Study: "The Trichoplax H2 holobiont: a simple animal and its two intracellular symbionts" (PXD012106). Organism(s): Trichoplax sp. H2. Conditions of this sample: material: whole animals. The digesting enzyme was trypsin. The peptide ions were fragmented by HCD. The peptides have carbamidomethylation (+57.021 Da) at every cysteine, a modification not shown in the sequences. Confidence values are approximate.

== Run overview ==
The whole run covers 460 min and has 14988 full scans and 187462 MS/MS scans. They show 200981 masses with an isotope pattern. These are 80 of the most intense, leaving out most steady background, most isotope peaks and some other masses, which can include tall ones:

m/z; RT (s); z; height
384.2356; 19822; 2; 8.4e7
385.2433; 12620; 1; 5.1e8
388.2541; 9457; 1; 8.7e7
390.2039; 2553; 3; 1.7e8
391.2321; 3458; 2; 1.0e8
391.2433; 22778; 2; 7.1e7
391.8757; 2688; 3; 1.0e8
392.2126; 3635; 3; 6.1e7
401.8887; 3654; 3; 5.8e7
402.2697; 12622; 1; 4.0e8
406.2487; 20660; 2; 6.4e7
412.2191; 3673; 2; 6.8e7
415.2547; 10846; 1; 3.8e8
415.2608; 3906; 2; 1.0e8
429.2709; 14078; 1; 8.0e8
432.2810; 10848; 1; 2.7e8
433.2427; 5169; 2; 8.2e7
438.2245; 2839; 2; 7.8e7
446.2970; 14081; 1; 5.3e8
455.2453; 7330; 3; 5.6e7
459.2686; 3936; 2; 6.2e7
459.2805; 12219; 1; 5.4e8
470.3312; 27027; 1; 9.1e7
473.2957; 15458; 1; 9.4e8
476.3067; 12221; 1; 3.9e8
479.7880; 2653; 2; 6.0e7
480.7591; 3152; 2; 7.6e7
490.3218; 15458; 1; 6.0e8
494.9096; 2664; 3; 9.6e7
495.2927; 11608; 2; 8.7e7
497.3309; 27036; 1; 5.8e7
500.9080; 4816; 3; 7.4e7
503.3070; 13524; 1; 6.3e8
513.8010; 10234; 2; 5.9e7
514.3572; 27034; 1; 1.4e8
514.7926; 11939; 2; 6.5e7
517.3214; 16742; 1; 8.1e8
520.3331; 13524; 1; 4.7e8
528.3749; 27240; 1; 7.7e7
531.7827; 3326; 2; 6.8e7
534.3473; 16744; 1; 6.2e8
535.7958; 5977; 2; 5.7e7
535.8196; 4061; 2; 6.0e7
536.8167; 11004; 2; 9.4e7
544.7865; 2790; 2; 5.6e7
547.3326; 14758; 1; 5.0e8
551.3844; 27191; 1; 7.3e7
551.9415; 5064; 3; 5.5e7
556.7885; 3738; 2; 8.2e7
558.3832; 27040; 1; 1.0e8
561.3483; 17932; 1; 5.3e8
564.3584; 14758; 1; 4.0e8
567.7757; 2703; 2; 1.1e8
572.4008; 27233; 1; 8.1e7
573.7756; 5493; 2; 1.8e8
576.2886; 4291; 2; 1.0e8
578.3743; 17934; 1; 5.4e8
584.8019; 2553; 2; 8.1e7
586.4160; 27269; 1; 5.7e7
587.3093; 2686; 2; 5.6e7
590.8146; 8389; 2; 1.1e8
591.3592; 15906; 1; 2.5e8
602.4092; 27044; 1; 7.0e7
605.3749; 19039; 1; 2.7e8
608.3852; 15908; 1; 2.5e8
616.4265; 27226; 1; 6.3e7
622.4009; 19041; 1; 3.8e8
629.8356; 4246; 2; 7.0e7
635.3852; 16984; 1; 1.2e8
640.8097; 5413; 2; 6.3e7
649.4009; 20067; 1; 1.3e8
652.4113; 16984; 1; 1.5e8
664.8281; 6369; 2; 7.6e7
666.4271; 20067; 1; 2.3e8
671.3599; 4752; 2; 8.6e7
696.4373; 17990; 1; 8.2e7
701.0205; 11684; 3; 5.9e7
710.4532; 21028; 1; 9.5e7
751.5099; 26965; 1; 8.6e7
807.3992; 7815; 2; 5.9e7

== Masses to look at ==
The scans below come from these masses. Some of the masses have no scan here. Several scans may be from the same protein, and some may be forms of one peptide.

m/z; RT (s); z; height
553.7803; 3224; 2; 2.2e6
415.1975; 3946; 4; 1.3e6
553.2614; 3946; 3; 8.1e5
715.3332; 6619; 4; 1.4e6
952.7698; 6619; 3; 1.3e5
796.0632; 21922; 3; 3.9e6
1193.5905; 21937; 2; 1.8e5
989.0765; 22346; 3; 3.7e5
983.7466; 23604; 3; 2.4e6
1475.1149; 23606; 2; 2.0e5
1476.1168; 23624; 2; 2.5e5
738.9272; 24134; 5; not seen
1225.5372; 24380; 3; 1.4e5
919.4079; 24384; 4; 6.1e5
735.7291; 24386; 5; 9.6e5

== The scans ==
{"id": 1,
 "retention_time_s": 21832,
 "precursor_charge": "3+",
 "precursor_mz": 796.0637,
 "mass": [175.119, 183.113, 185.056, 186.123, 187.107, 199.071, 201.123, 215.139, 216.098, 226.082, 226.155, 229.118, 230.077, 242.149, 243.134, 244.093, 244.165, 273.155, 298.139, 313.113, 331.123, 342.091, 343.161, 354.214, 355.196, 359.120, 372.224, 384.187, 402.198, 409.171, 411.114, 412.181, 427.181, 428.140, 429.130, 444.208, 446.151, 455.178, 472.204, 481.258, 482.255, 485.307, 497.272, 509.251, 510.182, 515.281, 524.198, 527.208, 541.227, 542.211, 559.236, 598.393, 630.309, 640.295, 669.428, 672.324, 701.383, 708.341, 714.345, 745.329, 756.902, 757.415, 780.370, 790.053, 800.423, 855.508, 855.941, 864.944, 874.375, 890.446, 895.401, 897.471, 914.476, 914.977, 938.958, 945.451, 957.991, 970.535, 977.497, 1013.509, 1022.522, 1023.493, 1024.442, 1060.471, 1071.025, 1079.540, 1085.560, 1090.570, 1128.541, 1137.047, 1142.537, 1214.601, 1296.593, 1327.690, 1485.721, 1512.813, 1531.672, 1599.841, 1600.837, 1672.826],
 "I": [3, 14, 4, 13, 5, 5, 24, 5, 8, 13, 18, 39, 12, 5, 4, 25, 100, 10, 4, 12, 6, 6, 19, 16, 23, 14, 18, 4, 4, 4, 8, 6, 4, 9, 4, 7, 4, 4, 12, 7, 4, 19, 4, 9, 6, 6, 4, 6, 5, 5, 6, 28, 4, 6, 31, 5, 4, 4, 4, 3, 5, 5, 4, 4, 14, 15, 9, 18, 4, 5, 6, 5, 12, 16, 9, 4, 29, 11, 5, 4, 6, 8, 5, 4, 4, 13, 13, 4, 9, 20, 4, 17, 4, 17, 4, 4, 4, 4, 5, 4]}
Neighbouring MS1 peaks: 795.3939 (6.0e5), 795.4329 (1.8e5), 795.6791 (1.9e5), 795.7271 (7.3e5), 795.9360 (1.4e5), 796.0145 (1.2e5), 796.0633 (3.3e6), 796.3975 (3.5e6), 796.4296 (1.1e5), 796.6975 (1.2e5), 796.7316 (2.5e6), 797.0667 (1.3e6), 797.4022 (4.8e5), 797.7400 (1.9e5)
Sequence: IDNESVESGKLEDDWALLQPK
Certainty: high
Also possible: -
From: Calreticulin (TRIADDRAFT_63359, B3S3X6, Trichoplax adhaerens)
Ion assignments:
244.17 → y2
372.22 → y3
485.31 → y4
598.39 → y5
669.43 → y6
855.51 → y7
970.54 → y8
1085.56 → y9
1214.60 → y10
1327.69 → y11
1512.81 → y13
756.90 → y13^2
1599.84 → y14
800.42 → y14^2
864.94 → y15^2
914.48 → y16^2
957.99 → y17^2
1022.52 → y18^2
1079.54 → y19^2
1137.05 → y20^2
229.12 → b2
343.16 → b3
472.20 → b4
559.24 → b5
874.38 → b8
1531.67 → b14
226.16 → y2-H2O
354.21 → y3-H2O
355.20 → y3-NH3
855.94 → y15-H2O^2
1013.51 → y18-H2O^2
1071.03 → y19-NH3^2
1128.54 → y20-NH3^2
455.18 → b4-NH3
541.23 → b5-H2O
542.21 → b5-NH3
640.30 → b6-H2O
201.12 → a2
444.21 → a4
790.05 → precursor-H2O^3
186.12 → int GK
187.11 → int SV
215.14 → int LE-CO
216.10 → int NE-CO
226.08 → int NE-H2O
230.08 → int DN
242.15 → int LQ
243.13 → int LE
244.09 → int NE
273.16 → int SGK
313.11 → int NES-H2O
331.12 → int NES
359.12 → int DNE
402.20 → int ESGK
446.15 → int DNES
914.98 → y16^2 13C
1600.84 → y14 13C

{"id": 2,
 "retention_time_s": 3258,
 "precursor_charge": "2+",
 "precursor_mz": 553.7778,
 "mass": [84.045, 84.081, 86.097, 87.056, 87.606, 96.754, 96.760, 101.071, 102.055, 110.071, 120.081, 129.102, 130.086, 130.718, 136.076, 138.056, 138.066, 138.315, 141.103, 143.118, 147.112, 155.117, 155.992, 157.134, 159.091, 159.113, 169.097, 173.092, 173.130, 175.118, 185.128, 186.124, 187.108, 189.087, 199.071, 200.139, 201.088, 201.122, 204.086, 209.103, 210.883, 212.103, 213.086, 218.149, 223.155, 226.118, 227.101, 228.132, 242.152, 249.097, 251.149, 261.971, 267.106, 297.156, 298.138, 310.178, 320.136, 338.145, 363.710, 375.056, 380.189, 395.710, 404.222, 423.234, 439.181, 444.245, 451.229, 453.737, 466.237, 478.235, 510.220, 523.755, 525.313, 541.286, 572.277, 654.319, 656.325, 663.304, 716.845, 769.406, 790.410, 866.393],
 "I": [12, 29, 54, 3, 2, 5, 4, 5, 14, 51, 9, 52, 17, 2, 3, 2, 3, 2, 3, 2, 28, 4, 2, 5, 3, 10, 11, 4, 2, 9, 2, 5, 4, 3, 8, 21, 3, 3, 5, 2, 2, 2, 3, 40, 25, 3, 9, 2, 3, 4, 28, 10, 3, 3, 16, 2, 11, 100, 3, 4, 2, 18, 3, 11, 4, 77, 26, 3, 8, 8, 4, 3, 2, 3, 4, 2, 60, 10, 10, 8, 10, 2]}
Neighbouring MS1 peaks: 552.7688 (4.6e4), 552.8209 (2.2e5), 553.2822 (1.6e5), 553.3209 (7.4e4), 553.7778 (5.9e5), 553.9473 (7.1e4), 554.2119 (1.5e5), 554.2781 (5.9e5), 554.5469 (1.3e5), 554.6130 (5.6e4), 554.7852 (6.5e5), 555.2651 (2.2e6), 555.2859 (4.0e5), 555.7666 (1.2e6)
Sequence: AEHIPDPEAK
Certainty: high
Also possible: -
From: Calreticulin (TRIADDRAFT_63359, B3S3X6, Trichoplax adhaerens)
Ion assignments:
147.11 → y1
218.15 → y2
444.25 → y4
656.33 → y6
769.41 → y7
453.74 → y8^2
201.09 → b2
338.15 → b3
451.23 → b4
663.30 → b6
129.10 → y1-H2O
130.09 → y1-NH3
200.14 → y2-H2O
201.12 → y2-NH3
320.14 → b3-H2O
173.09 → a2
423.23 → a4
213.09 → int PD
223.16 → int HI-CO
227.10 → int PE
249.10 → int EH-H2O
251.15 → int HI
267.11 → int EH
298.14 → int PEA
380.19 → int EHI
439.18 → int PDPE
510.22 → int PDPEA
84.05 → Imm-E-H2O
84.08 → Imm-K-NH3
86.10 → Imm-L/I
102.06 → Imm-E
110.07 → Imm-H

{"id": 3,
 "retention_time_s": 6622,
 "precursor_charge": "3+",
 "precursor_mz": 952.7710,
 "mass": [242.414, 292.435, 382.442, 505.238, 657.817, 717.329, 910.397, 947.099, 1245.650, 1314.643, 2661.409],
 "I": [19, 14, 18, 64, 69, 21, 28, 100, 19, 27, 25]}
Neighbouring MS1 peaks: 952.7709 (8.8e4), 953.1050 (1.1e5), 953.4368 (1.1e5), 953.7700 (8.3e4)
Sequence: KPEDWDDNAKIDDPEDKKPDGWDK
Certainty: low
Also possible: -
From: Calreticulin (TRIADDRAFT_63359, B3S3X6, Trichoplax adhaerens), if the peptide is right
Ion assignments:
505.24 → y4
717.33 → y6
1314.64 → y11
657.82 → y11^2
947.10 → precursor-NH3^3

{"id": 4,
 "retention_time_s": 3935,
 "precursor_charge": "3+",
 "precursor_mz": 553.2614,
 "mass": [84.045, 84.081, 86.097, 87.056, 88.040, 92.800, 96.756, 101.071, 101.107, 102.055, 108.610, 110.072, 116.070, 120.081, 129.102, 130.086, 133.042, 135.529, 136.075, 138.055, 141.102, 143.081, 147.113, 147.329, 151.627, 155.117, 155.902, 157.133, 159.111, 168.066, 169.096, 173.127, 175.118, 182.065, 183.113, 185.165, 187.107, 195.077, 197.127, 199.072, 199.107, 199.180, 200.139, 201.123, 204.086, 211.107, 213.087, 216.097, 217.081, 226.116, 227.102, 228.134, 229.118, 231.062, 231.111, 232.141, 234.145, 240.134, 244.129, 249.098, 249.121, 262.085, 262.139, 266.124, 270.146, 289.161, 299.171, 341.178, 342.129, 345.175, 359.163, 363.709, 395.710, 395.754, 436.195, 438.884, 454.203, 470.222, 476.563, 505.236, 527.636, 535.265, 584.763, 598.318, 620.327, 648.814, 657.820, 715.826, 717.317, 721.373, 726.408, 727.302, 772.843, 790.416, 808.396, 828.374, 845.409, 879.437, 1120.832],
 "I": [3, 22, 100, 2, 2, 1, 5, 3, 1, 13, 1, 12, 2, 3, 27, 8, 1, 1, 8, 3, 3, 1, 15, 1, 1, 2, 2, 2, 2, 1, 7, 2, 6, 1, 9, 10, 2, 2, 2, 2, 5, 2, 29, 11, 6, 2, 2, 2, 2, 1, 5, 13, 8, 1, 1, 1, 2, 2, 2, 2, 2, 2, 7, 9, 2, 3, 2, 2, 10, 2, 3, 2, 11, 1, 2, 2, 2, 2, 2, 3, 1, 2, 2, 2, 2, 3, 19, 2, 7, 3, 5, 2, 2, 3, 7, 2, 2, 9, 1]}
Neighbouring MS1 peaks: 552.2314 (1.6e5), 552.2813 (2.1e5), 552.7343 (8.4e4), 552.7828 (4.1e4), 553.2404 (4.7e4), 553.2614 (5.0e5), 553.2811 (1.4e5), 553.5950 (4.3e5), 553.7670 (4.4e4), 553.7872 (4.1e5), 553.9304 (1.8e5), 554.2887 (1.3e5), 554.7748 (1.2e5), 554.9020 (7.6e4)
Sequence: IDDPEDKKPDGWDK
Certainty: high
Also possible: -
From: Calreticulin (TRIADDRAFT_63359, B3S3X6, Trichoplax adhaerens)
Ion assignments:
147.11 → y1
262.14 → y2
505.24 → y4
717.32 → y6
359.16 → y6^2
845.41 → y7
657.82 → y11^2
438.88 → y11^3
772.84 → y13^2
229.12 → b2
129.10 → y1-H2O
130.09 → y1-NH3
244.13 → y2-H2O
216.10 → y3-NH3^2
648.81 → y11-H2O^2
211.11 → b2-H2O
201.12 → a2
342.13 → int DPE
470.22 → int PEDK
598.32 → int PEDKK
84.05 → Imm-E-H2O
84.08 → Imm-K-NH3
86.10 → Imm-L/I
88.04 → Imm-D
101.11 → Imm-K
102.06 → Imm-E

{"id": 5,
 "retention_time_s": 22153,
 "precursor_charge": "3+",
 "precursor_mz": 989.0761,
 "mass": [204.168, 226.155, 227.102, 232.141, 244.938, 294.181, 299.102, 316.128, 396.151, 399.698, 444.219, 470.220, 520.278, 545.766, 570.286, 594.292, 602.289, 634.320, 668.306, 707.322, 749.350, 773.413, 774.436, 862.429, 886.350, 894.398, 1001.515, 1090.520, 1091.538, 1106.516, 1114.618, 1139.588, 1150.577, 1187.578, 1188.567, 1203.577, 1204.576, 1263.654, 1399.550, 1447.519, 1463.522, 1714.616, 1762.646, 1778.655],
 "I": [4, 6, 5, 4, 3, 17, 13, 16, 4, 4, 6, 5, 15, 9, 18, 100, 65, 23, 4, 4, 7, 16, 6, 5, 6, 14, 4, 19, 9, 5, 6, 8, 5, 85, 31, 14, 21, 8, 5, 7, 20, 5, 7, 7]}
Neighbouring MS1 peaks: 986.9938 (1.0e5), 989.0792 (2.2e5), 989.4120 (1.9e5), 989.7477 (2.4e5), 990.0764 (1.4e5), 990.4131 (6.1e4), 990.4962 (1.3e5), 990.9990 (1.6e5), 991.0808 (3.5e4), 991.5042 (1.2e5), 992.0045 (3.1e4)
Sequence: KPEDWDDEM(+15.99)DGEWEPPMIDNPEFK
Certainty: fairly high
Also possible: -
From: Calreticulin (TRIADDRAFT_63359, B3S3X6, Trichoplax adhaerens)
Ion assignments:
294.18 → y2
520.28 → y4
634.32 → y5
749.35 → y6
862.43 → y7
1090.52 → y9
545.77 → y9^2
1187.58 → y10
594.29 → y10^2
226.16 → b2
470.22 → b4
886.35 → b7
1463.52 → b12
1778.66 → b14
227.10 → b4-NH3^2
316.13 → int EW
668.31 → int PPMIDN

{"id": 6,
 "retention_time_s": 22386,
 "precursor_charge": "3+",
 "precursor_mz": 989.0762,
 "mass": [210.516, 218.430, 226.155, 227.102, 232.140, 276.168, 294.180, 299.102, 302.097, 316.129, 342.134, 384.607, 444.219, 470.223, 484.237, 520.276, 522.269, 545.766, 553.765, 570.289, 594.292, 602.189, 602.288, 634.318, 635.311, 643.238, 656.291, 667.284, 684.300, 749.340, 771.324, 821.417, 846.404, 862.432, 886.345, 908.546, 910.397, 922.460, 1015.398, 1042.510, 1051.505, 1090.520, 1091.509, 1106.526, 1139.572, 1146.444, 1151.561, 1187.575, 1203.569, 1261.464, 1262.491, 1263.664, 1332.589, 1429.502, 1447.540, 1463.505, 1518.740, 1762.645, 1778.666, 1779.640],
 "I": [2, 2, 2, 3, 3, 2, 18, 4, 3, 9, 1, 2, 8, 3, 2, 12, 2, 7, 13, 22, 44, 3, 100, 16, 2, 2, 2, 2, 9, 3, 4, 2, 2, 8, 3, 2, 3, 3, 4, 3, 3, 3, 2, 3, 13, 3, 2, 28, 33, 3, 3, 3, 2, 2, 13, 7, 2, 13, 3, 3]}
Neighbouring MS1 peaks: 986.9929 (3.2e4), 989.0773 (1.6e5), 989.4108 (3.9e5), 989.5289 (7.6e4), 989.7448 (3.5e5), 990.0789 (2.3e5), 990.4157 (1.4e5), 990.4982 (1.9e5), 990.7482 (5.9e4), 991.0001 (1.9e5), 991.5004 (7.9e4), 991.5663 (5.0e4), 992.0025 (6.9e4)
The same precursor as scan 5, but 4 min later. A modification may sit on another residue here, which would move the fragments between the two sites. Shared peaks include scan 5's b2, b4, b7, y2, y4, y5, y6 and y7.
Sequence: KPEDWDDEMDGEWEPPM(+15.99)IDNPEFK
Certainty: high
Also possible: -
From: Calreticulin (TRIADDRAFT_63359, B3S3X6, Trichoplax adhaerens)
Ion assignments:
294.18 → y2
520.28 → y4
634.32 → y5
749.34 → y6
862.43 → y7
1106.53 → y9
553.77 → y9^2
1203.57 → y10
602.29 → y10^2
1332.59 → y11
910.40 → y15^2
226.16 → b2
470.22 → b4
656.29 → b5
771.32 → b6
886.35 → b7
1015.40 → b8
1146.44 → b9
1261.46 → b10
1447.54 → b12
1762.65 → b14
276.17 → y2-H2O
1139.57 → y10-CH4SO
570.29 → y10-CH4SO^2
227.10 → b4-NH3^2
1429.50 → b12-H2O
302.10 → int DGE
316.13 → int EW
643.24 → int PEDWD
684.30 → int PPM(+15.99)IDN

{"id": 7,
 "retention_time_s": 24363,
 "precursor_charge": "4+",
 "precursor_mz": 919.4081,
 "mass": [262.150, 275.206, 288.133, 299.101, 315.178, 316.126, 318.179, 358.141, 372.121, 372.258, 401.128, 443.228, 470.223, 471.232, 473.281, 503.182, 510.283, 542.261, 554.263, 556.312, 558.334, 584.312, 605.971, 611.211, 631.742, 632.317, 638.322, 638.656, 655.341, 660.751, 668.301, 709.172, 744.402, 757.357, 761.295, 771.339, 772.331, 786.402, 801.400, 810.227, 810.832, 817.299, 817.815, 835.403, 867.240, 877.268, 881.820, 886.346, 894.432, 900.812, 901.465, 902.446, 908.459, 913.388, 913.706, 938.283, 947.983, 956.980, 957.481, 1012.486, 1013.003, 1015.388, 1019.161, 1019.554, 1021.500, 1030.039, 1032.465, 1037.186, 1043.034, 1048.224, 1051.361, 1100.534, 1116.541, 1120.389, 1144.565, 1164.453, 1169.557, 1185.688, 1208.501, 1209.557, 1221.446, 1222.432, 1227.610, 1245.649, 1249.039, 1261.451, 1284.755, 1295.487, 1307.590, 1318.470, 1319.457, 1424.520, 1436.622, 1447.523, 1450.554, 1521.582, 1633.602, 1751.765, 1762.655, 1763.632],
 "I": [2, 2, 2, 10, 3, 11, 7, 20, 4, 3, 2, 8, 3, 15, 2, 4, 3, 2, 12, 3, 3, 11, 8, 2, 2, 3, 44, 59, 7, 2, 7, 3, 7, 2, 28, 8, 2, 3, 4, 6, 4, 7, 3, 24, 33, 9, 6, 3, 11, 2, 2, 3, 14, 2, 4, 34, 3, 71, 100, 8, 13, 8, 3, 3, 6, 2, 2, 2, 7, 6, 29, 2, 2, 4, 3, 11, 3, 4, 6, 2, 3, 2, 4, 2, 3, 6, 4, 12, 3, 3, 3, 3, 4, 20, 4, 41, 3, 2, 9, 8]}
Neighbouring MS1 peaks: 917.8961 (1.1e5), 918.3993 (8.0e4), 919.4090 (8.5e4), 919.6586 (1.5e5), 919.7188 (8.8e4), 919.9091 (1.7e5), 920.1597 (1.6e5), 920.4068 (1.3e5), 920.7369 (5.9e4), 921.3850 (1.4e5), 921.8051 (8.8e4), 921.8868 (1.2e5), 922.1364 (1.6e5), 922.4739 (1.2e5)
Compared with scan 6, this peptide measures about 709.40 Da heavier. Shared peaks include that scan's b4, b6, b7, b8, b10, b12 and b14. Moved by the same mass, divided by the ion's charge: scan 6's y9^2 to 908.46 (y15^2 here), y10^2 to 956.98 (y16^2 here).
Sequence: KPEDWDDEMDGEWEPPMIDNPEFKGEWKPK
Certainty: high
Also possible: -
From: Calreticulin (TRIADDRAFT_63359, B3S3X6, Trichoplax adhaerens)
Ion assignments:
372.26 → y3
558.33 → y4
744.40 → y6
1019.55 → y8
510.28 → y8^2
1245.65 → y10
908.46 → y15^2
605.97 → y15^3
956.98 → y16^2
638.32 → y16^3
1021.50 → y17^2
470.22 → b4
771.34 → b6
886.35 → b7
1015.39 → b8
1261.45 → b10
1318.47 → b11
1447.52 → b12
1633.60 → b13
817.30 → b13^2
1762.66 → b14
881.82 → b14^2
947.98 → y16-H2O^2
1012.49 → y17-H2O^2
1013.00 → y17-NH3^2
554.26 → int PPMID
668.30 → int PPMIDN
638.66 → y16^3 13C
957.48 → y16^2 13C

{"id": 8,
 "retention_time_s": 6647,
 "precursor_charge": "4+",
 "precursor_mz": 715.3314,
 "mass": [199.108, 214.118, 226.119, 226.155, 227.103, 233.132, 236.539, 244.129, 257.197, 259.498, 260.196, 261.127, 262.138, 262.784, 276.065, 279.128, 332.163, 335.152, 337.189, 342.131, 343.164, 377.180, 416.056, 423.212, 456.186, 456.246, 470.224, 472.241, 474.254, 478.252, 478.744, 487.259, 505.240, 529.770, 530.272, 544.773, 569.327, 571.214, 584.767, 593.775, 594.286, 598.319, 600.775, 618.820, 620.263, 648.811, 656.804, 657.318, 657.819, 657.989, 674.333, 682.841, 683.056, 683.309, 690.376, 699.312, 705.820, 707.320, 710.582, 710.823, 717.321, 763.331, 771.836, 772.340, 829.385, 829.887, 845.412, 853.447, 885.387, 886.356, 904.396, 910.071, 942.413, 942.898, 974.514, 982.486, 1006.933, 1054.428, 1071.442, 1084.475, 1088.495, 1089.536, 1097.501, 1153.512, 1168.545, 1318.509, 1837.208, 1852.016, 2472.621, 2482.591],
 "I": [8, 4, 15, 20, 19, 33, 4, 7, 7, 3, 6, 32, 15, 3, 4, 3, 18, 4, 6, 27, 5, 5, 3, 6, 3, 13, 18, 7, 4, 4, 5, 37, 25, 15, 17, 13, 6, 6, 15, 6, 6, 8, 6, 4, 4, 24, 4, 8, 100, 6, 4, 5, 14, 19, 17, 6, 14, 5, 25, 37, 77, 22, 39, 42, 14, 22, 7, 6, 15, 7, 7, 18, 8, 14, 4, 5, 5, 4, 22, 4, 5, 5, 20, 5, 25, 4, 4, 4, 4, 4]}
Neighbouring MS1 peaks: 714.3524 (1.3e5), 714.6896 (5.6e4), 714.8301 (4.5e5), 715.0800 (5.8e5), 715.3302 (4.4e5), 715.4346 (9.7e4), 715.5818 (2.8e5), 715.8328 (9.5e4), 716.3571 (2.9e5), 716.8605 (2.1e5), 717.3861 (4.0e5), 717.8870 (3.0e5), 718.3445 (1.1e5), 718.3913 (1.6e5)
Sequence: KPEDWDDNAKIDDPEDKKPDGWDK isolated at M+2
Certainty: high
Also possible: -
From: Calreticulin (TRIADDRAFT_63359, B3S3X6, Trichoplax adhaerens)
Ion assignments:
262.14 → y2
505.24 → y4
620.26 → y5
717.32 → y6
845.41 → y7
423.21 → y7^2
487.26 → y8^2
544.77 → y9^2
657.82 → y11^2
829.39 → y14^2
910.07 → y23^3
226.16 → b2
470.22 → b4
886.36 → b7
1071.44 → b9
656.80 → b11^2
771.84 → b13^2
942.41 → b16^2
244.13 → y2-H2O
699.31 → y6-H2O
478.25 → y8-H2O^2
478.74 → y8-NH3^2
600.78 → y10-NH3^2
648.81 → y11-H2O^2
337.19 → b3-H2O
227.10 → b4-NH3^2
705.82 → b12-NH3^2
763.33 → b13-NH3^2
710.58 → precursor-NH3^4
257.20 → int KK
342.13 → int PED
456.19 → int PDGW
472.24 → int KIDD
571.21 → int PDGWD
598.32 → int PEDKK
772.34 → b13^2 13C
829.89 → y14^2 13C

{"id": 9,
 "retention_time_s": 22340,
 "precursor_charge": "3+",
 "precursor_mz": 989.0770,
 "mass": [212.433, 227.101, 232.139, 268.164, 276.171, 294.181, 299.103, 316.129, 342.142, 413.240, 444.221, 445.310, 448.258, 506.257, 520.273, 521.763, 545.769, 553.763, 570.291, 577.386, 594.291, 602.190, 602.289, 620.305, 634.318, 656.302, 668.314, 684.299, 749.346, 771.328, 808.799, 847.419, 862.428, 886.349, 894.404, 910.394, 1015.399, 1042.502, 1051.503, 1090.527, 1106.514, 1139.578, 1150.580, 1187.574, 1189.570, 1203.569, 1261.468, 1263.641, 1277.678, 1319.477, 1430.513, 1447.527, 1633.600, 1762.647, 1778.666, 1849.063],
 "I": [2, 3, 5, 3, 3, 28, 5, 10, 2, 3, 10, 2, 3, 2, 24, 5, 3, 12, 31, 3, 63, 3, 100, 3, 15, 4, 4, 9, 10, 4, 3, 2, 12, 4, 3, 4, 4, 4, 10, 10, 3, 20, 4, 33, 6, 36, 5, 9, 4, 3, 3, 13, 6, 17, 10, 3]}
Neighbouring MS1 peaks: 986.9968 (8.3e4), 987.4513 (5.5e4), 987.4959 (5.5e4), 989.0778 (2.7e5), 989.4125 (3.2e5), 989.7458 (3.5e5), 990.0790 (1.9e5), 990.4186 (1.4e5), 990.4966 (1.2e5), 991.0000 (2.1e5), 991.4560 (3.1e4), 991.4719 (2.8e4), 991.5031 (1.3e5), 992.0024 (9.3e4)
Same precursor as scan 6. Shared peaks include scan 6's y5, y6, y7, y9, y9^2, y10, y10^2 and y15^2.
Sequence: KPEDWDDEMDGEWEPPM(+15.99)IDNPEFK
Certainty: high
Also possible: -
From: Calreticulin (TRIADDRAFT_63359, B3S3X6, Trichoplax adhaerens)
Ion assignments:
294.18 → y2
520.27 → y4
634.32 → y5
749.35 → y6
862.43 → y7
1106.51 → y9
553.76 → y9^2
1203.57 → y10
602.29 → y10^2
910.39 → y15^2
656.30 → b5
771.33 → b6
886.35 → b7
1015.40 → b8
1261.47 → b10
1447.53 → b12
1633.60 → b13
1762.65 → b14
276.17 → y2-H2O
521.76 → y9-CH4SO^2
1139.58 → y10-CH4SO
570.29 → y10-CH4SO^2
227.10 → b4-NH3^2
1430.51 → b12-NH3
808.80 → b13-NH3^2
316.13 → int EW
684.30 → int PPM(+15.99)IDN

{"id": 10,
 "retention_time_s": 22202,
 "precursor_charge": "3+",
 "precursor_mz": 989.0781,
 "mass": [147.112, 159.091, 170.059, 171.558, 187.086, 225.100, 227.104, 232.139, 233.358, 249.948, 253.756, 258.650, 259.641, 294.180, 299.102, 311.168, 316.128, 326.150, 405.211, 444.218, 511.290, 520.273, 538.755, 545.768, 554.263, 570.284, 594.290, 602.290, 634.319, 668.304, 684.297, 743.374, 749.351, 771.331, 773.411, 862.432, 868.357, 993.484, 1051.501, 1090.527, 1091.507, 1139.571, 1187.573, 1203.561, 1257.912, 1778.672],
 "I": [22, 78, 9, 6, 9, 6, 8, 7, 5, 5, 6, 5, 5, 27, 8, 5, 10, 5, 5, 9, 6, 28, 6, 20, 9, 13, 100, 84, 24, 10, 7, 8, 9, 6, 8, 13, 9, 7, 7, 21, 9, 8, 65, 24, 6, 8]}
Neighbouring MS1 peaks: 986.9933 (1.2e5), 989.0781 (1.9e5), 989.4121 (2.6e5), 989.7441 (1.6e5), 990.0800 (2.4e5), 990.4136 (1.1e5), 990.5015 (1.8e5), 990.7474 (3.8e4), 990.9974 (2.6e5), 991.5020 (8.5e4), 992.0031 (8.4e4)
Same precursor as scan 9, but 2 min earlier. A modification may sit on another residue here, which would move the fragments between the two sites. Recurring here: that scan's b6, y2, y4, y5, y6 and y7.
Sequence: KPEDWDDEM(+15.99)DGEWEPPMIDNPEFK
Certainty: fairly high
Also possible: -
From: Calreticulin (TRIADDRAFT_63359, B3S3X6, Trichoplax adhaerens)
Ion assignments:
147.11 → y1
294.18 → y2
520.27 → y4
634.32 → y5
749.35 → y6
862.43 → y7
993.48 → y8
1090.53 → y9
545.77 → y9^2
1187.57 → y10
594.29 → y10^2
771.33 → b6
1778.67 → b14
405.21 → y3-H2O
227.10 → b4-NH3^2
868.36 → b7-H2O
316.13 → int EW
554.26 → int PPMID
668.30 → int PPMIDN
159.09 → Imm-W

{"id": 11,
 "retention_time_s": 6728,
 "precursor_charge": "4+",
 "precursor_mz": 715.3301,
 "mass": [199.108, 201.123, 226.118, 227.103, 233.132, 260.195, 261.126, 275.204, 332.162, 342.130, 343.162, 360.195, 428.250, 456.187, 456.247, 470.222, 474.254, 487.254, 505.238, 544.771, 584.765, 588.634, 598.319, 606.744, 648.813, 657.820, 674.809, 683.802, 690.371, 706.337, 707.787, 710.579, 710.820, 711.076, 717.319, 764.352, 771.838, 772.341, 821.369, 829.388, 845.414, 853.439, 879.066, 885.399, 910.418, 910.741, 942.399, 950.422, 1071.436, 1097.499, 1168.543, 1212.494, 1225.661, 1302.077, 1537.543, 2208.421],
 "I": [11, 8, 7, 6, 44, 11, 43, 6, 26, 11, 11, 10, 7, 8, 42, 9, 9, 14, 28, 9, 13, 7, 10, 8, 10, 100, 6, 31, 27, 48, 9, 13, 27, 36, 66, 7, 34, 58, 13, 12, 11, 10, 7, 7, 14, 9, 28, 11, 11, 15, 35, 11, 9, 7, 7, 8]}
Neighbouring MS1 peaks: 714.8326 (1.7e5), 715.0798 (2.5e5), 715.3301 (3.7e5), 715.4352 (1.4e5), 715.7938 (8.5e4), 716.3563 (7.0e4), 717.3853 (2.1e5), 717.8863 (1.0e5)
Sequence: KPEDWDDNAKIDDPEDKKPDGWDK isolated at M+2
Certainty: fairly high
Also possible: -
From: Calreticulin (TRIADDRAFT_63359, B3S3X6, Trichoplax adhaerens)
Ion assignments:
505.24 → y4
717.32 → y6
845.41 → y7
487.25 → y8^2
544.77 → y9^2
657.82 → y11^2
829.39 → y14^2
470.22 → b4
1071.44 → b9
771.84 → b13^2
942.40 → b16^2
648.81 → y11-H2O^2
227.10 → b4-NH3^2
710.58 → precursor-NH3^4
342.13 → int PED
428.25 → int AKID
456.19 → int PDGW
598.32 → int PEDKK
772.34 → b13^2 13C

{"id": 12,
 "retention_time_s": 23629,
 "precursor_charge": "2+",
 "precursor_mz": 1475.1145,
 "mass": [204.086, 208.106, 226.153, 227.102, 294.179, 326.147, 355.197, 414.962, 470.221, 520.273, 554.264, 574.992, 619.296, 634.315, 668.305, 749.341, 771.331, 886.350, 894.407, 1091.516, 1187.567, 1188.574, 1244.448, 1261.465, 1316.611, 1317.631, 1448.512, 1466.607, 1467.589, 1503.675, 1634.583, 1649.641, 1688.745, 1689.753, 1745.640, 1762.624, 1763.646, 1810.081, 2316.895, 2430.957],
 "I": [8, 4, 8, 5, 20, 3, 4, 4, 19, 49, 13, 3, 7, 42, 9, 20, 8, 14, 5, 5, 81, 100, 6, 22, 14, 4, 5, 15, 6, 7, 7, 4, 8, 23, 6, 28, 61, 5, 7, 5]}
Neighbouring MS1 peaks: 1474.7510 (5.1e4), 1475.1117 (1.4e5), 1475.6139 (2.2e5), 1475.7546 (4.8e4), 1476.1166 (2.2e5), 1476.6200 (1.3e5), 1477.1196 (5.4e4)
Compared with scan 5, this peptide measures about 15.99 Da lighter. Recurring here: scan 5's b2, b4, b7, y2, y4, y5, y6 and y10.
Sequence: KPEDWDDEMDGEWEPPMIDNPEFK
Certainty: high
Also possible: -
From: Calreticulin (TRIADDRAFT_63359, B3S3X6, Trichoplax adhaerens)
Ion assignments:
294.18 → y2
520.27 → y4
634.32 → y5
749.34 → y6
1187.57 → y10
1316.61 → y11
1688.75 → y14
226.15 → b2
355.20 → b3
470.22 → b4
771.33 → b6
886.35 → b7
1261.47 → b10
227.10 → int PE
554.26 → int PPMID
668.31 → int PPMIDN
1188.57 → y10 13C

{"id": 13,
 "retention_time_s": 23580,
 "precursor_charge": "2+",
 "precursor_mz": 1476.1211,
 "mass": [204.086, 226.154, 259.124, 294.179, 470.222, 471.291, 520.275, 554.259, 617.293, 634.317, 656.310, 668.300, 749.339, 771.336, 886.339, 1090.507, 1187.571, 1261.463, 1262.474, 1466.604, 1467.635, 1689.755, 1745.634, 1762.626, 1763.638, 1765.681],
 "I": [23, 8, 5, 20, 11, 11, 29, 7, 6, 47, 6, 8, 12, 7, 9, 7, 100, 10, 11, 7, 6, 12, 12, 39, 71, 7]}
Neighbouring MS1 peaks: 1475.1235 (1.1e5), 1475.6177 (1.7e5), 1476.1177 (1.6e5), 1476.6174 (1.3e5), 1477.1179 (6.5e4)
Sequence: KPEDWDDEMDGEWEPPMIDNPEFK isolated at M+2
Certainty: fairly high
Also possible: -
From: Calreticulin (TRIADDRAFT_63359, B3S3X6, Trichoplax adhaerens)
Ion assignments:
294.18 → y2
520.28 → y4
634.32 → y5
749.34 → y6
1090.51 → y9
1187.57 → y10
226.15 → b2
470.22 → b4
656.31 → b5
771.34 → b6
1261.46 → b10
1762.63 → b14
617.29 → y5-NH3
1745.63 → b14-NH3
1466.60 → precursor-NH3^2
554.26 → int PPMID
668.30 → int PPMIDN
1262.47 → b10 13C
1763.64 → b14 13C

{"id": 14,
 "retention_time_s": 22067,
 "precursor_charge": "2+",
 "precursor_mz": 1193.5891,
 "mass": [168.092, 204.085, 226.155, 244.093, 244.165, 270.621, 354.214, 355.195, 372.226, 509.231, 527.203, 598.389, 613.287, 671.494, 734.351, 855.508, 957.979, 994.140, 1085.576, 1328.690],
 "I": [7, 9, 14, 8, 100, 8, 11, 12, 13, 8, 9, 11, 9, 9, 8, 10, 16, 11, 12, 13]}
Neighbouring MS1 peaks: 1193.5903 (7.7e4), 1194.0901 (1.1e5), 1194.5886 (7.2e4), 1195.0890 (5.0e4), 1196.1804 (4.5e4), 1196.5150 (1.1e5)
The same neutral mass as scan 1, at another charge, but 4 min later. Recurring here: that scan's y2, y3, y5, y7, y9 and y17^2.
Sequence: IDNESVESGKLEDDWALLQPK
Certainty: fairly high
Also possible: -
From: Calreticulin (TRIADDRAFT_63359, B3S3X6, Trichoplax adhaerens)
Ion assignments:
244.17 → y2
372.23 → y3
598.39 → y5
855.51 → y7
1085.58 → y9
957.98 → y17^2
226.16 → y2-H2O
354.21 → y3-H2O
355.20 → y3-NH3
244.09 → int NE

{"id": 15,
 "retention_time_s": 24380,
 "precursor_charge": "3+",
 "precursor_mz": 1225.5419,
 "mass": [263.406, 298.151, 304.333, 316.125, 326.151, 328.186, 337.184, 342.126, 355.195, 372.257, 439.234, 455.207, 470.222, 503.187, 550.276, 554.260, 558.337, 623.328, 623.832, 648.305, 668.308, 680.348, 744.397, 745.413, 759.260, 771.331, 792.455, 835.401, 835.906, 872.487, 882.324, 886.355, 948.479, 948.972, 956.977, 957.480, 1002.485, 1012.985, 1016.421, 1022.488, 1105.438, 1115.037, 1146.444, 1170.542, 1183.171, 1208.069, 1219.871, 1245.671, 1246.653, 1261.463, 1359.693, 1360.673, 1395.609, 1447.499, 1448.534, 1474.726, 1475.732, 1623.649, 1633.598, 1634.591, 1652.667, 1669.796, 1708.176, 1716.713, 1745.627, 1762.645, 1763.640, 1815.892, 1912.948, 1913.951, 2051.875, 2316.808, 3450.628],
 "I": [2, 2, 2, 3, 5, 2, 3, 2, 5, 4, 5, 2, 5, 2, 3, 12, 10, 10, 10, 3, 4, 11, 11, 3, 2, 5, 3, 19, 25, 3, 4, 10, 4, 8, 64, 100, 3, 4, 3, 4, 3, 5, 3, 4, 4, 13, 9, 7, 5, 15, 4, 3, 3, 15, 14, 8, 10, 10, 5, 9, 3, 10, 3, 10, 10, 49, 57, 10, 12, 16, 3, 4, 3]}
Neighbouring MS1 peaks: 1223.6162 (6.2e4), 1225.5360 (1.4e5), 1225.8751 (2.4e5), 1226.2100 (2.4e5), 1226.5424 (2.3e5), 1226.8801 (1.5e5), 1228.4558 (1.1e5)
Same neutral mass as scan 7, in a different charge state and at about the same time. The peaks in common include that scan's b10, b13, b14, y3, y4, y6, y10 and y16^2.
Sequence: KPEDWDDEMDGEWEPPMIDNPEFKGEWKPK
Certainty: high
Also possible: -
From: Calreticulin (TRIADDRAFT_63359, B3S3X6, Trichoplax adhaerens)
Ion assignments:
372.26 → y3
558.34 → y4
744.40 → y6
872.49 → y7
1245.67 → y10
623.33 → y10^2
1359.69 → y11
680.35 → y11^2
1474.73 → y12
1815.89 → y15
1912.95 → y16
956.98 → y16^2
355.20 → b3
470.22 → b4
771.33 → b6
886.36 → b7
1146.44 → b9
1261.46 → b10
1633.60 → b13
1762.65 → b14
948.48 → y16-NH3^2
1012.99 → y17-NH3^2
1170.54 → y19-NH3^2
1716.71 → y28-NH3^2
337.18 → b3-H2O
1745.63 → b14-NH3
1219.87 → precursor-NH3^3
316.13 → int EW
326.15 → int PPM
342.13 → int PED
439.23 → int PPMI
554.26 → int PPMID
623.83 → y10^2 13C
957.48 → y16^2 13C
1475.73 → y12 13C
1634.59 → b13 13C
1763.64 → b14 13C
1913.95 → y16 13C

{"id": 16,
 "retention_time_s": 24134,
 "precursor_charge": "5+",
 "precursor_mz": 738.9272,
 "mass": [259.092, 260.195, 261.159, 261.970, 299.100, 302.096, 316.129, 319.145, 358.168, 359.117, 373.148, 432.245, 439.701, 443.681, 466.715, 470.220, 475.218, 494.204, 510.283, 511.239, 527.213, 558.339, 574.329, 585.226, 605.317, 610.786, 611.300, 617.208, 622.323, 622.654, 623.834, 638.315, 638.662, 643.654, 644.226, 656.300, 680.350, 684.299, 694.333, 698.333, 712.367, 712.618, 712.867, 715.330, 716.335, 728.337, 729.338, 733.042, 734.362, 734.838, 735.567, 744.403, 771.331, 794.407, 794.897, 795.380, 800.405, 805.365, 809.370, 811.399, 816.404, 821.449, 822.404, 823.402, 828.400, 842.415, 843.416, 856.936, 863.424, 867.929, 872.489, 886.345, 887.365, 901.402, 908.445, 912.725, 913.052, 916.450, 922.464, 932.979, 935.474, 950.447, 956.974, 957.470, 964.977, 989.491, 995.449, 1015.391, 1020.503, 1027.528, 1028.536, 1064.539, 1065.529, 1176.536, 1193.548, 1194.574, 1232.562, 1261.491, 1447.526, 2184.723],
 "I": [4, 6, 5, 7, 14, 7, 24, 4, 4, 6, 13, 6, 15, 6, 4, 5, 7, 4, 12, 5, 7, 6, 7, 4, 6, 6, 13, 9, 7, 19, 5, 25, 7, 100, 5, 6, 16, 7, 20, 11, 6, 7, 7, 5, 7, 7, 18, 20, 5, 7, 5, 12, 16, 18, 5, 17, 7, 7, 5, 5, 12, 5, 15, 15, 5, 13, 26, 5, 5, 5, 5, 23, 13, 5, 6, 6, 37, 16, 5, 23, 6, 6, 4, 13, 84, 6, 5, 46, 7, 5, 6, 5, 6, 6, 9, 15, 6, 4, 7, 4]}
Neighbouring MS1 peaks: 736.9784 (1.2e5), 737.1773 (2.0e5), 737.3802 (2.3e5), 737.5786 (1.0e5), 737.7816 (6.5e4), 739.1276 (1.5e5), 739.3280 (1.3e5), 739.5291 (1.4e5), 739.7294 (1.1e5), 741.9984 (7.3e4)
Relative to scan 15, this peptide measures about 16.00 Da heavier. Recurring here: that scan's b4, b6, b7, y4, y6, y7 and y11^2. Moved by the same mass, divided by the ion's charge: scan 15's y16^2 to 964.98.
Sequence: KPEDWDDEMDGEWEPPM(+15.99)IDNPEFKGEWKPK
Certainty: high
Also possible: -
From: Calreticulin (TRIADDRAFT_63359, B3S3X6, Trichoplax adhaerens)
Ion assignments:
558.34 → y4
744.40 → y6
872.49 → y7
510.28 → y8^2
680.35 → y11^2
794.41 → y13^2
867.93 → y14^2
916.45 → y15^2
611.30 → y15^3
964.98 → y16^2
643.65 → y16^3
470.22 → b4
656.30 → b5
771.33 → b6
886.35 → b7
443.68 → b7^2
1015.39 → b8
1447.53 → b12
932.98 → y16-CH4SO^2
1020.50 → y17-H2O^2
302.10 → int DGE
373.15 → int GEW
684.30 → int PPM(+15.99)IDN

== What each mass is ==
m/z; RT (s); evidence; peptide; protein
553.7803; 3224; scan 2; AEHIPDPEAK; Calreticulin (B3S3X6)
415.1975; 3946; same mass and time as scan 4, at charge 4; IDDPEDKKPDGWDK; Calreticulin (B3S3X6)
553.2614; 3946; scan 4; IDDPEDKKPDGWDK; Calreticulin (B3S3X6)
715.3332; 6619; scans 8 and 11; KPEDWDDNAKIDDPEDKKPDGWDK isolated at M+2; Calreticulin (B3S3X6)
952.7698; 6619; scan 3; KPEDWDDNAKIDDPEDKKPDGWDK (uncertain); Calreticulin (B3S3X6), if the peptide is right
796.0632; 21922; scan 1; IDNESVESGKLEDDWALLQPK; Calreticulin (B3S3X6)
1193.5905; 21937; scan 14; IDNESVESGKLEDDWALLQPK; Calreticulin (B3S3X6)
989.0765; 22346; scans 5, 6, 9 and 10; KPEDWDDEMDGEWEPPM(+15.99)IDNPEFK; Calreticulin (B3S3X6)
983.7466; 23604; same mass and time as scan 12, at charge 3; KPEDWDDEMDGEWEPPMIDNPEFK; Calreticulin (B3S3X6)
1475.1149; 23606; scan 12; KPEDWDDEMDGEWEPPMIDNPEFK; Calreticulin (B3S3X6)
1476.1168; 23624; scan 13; KPEDWDDEMDGEWEPPMIDNPEFK isolated at M+2; Calreticulin (B3S3X6)
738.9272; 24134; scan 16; KPEDWDDEMDGEWEPPM(+15.99)IDNPEFKGEWKPK; Calreticulin (B3S3X6)
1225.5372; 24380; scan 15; KPEDWDDEMDGEWEPPMIDNPEFKGEWKPK; Calreticulin (B3S3X6)
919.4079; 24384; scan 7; KPEDWDDEMDGEWEPPMIDNPEFKGEWKPK; Calreticulin (B3S3X6)
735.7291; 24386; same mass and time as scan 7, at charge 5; KPEDWDDEMDGEWEPPMIDNPEFKGEWKPK; Calreticulin (B3S3X6)

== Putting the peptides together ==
- Scans 1, 2, 4, 5, 6, 7, 8, 9, 10, 11, 12, 13, 14, 15 and 16: 6 peptides of Calreticulin (TRIADDRAFT_63359, B3S3X6, Trichoplax adhaerens). These scans cover residues 186-206 and 215-278 of its 411 residues. Scan 3 may belong here too.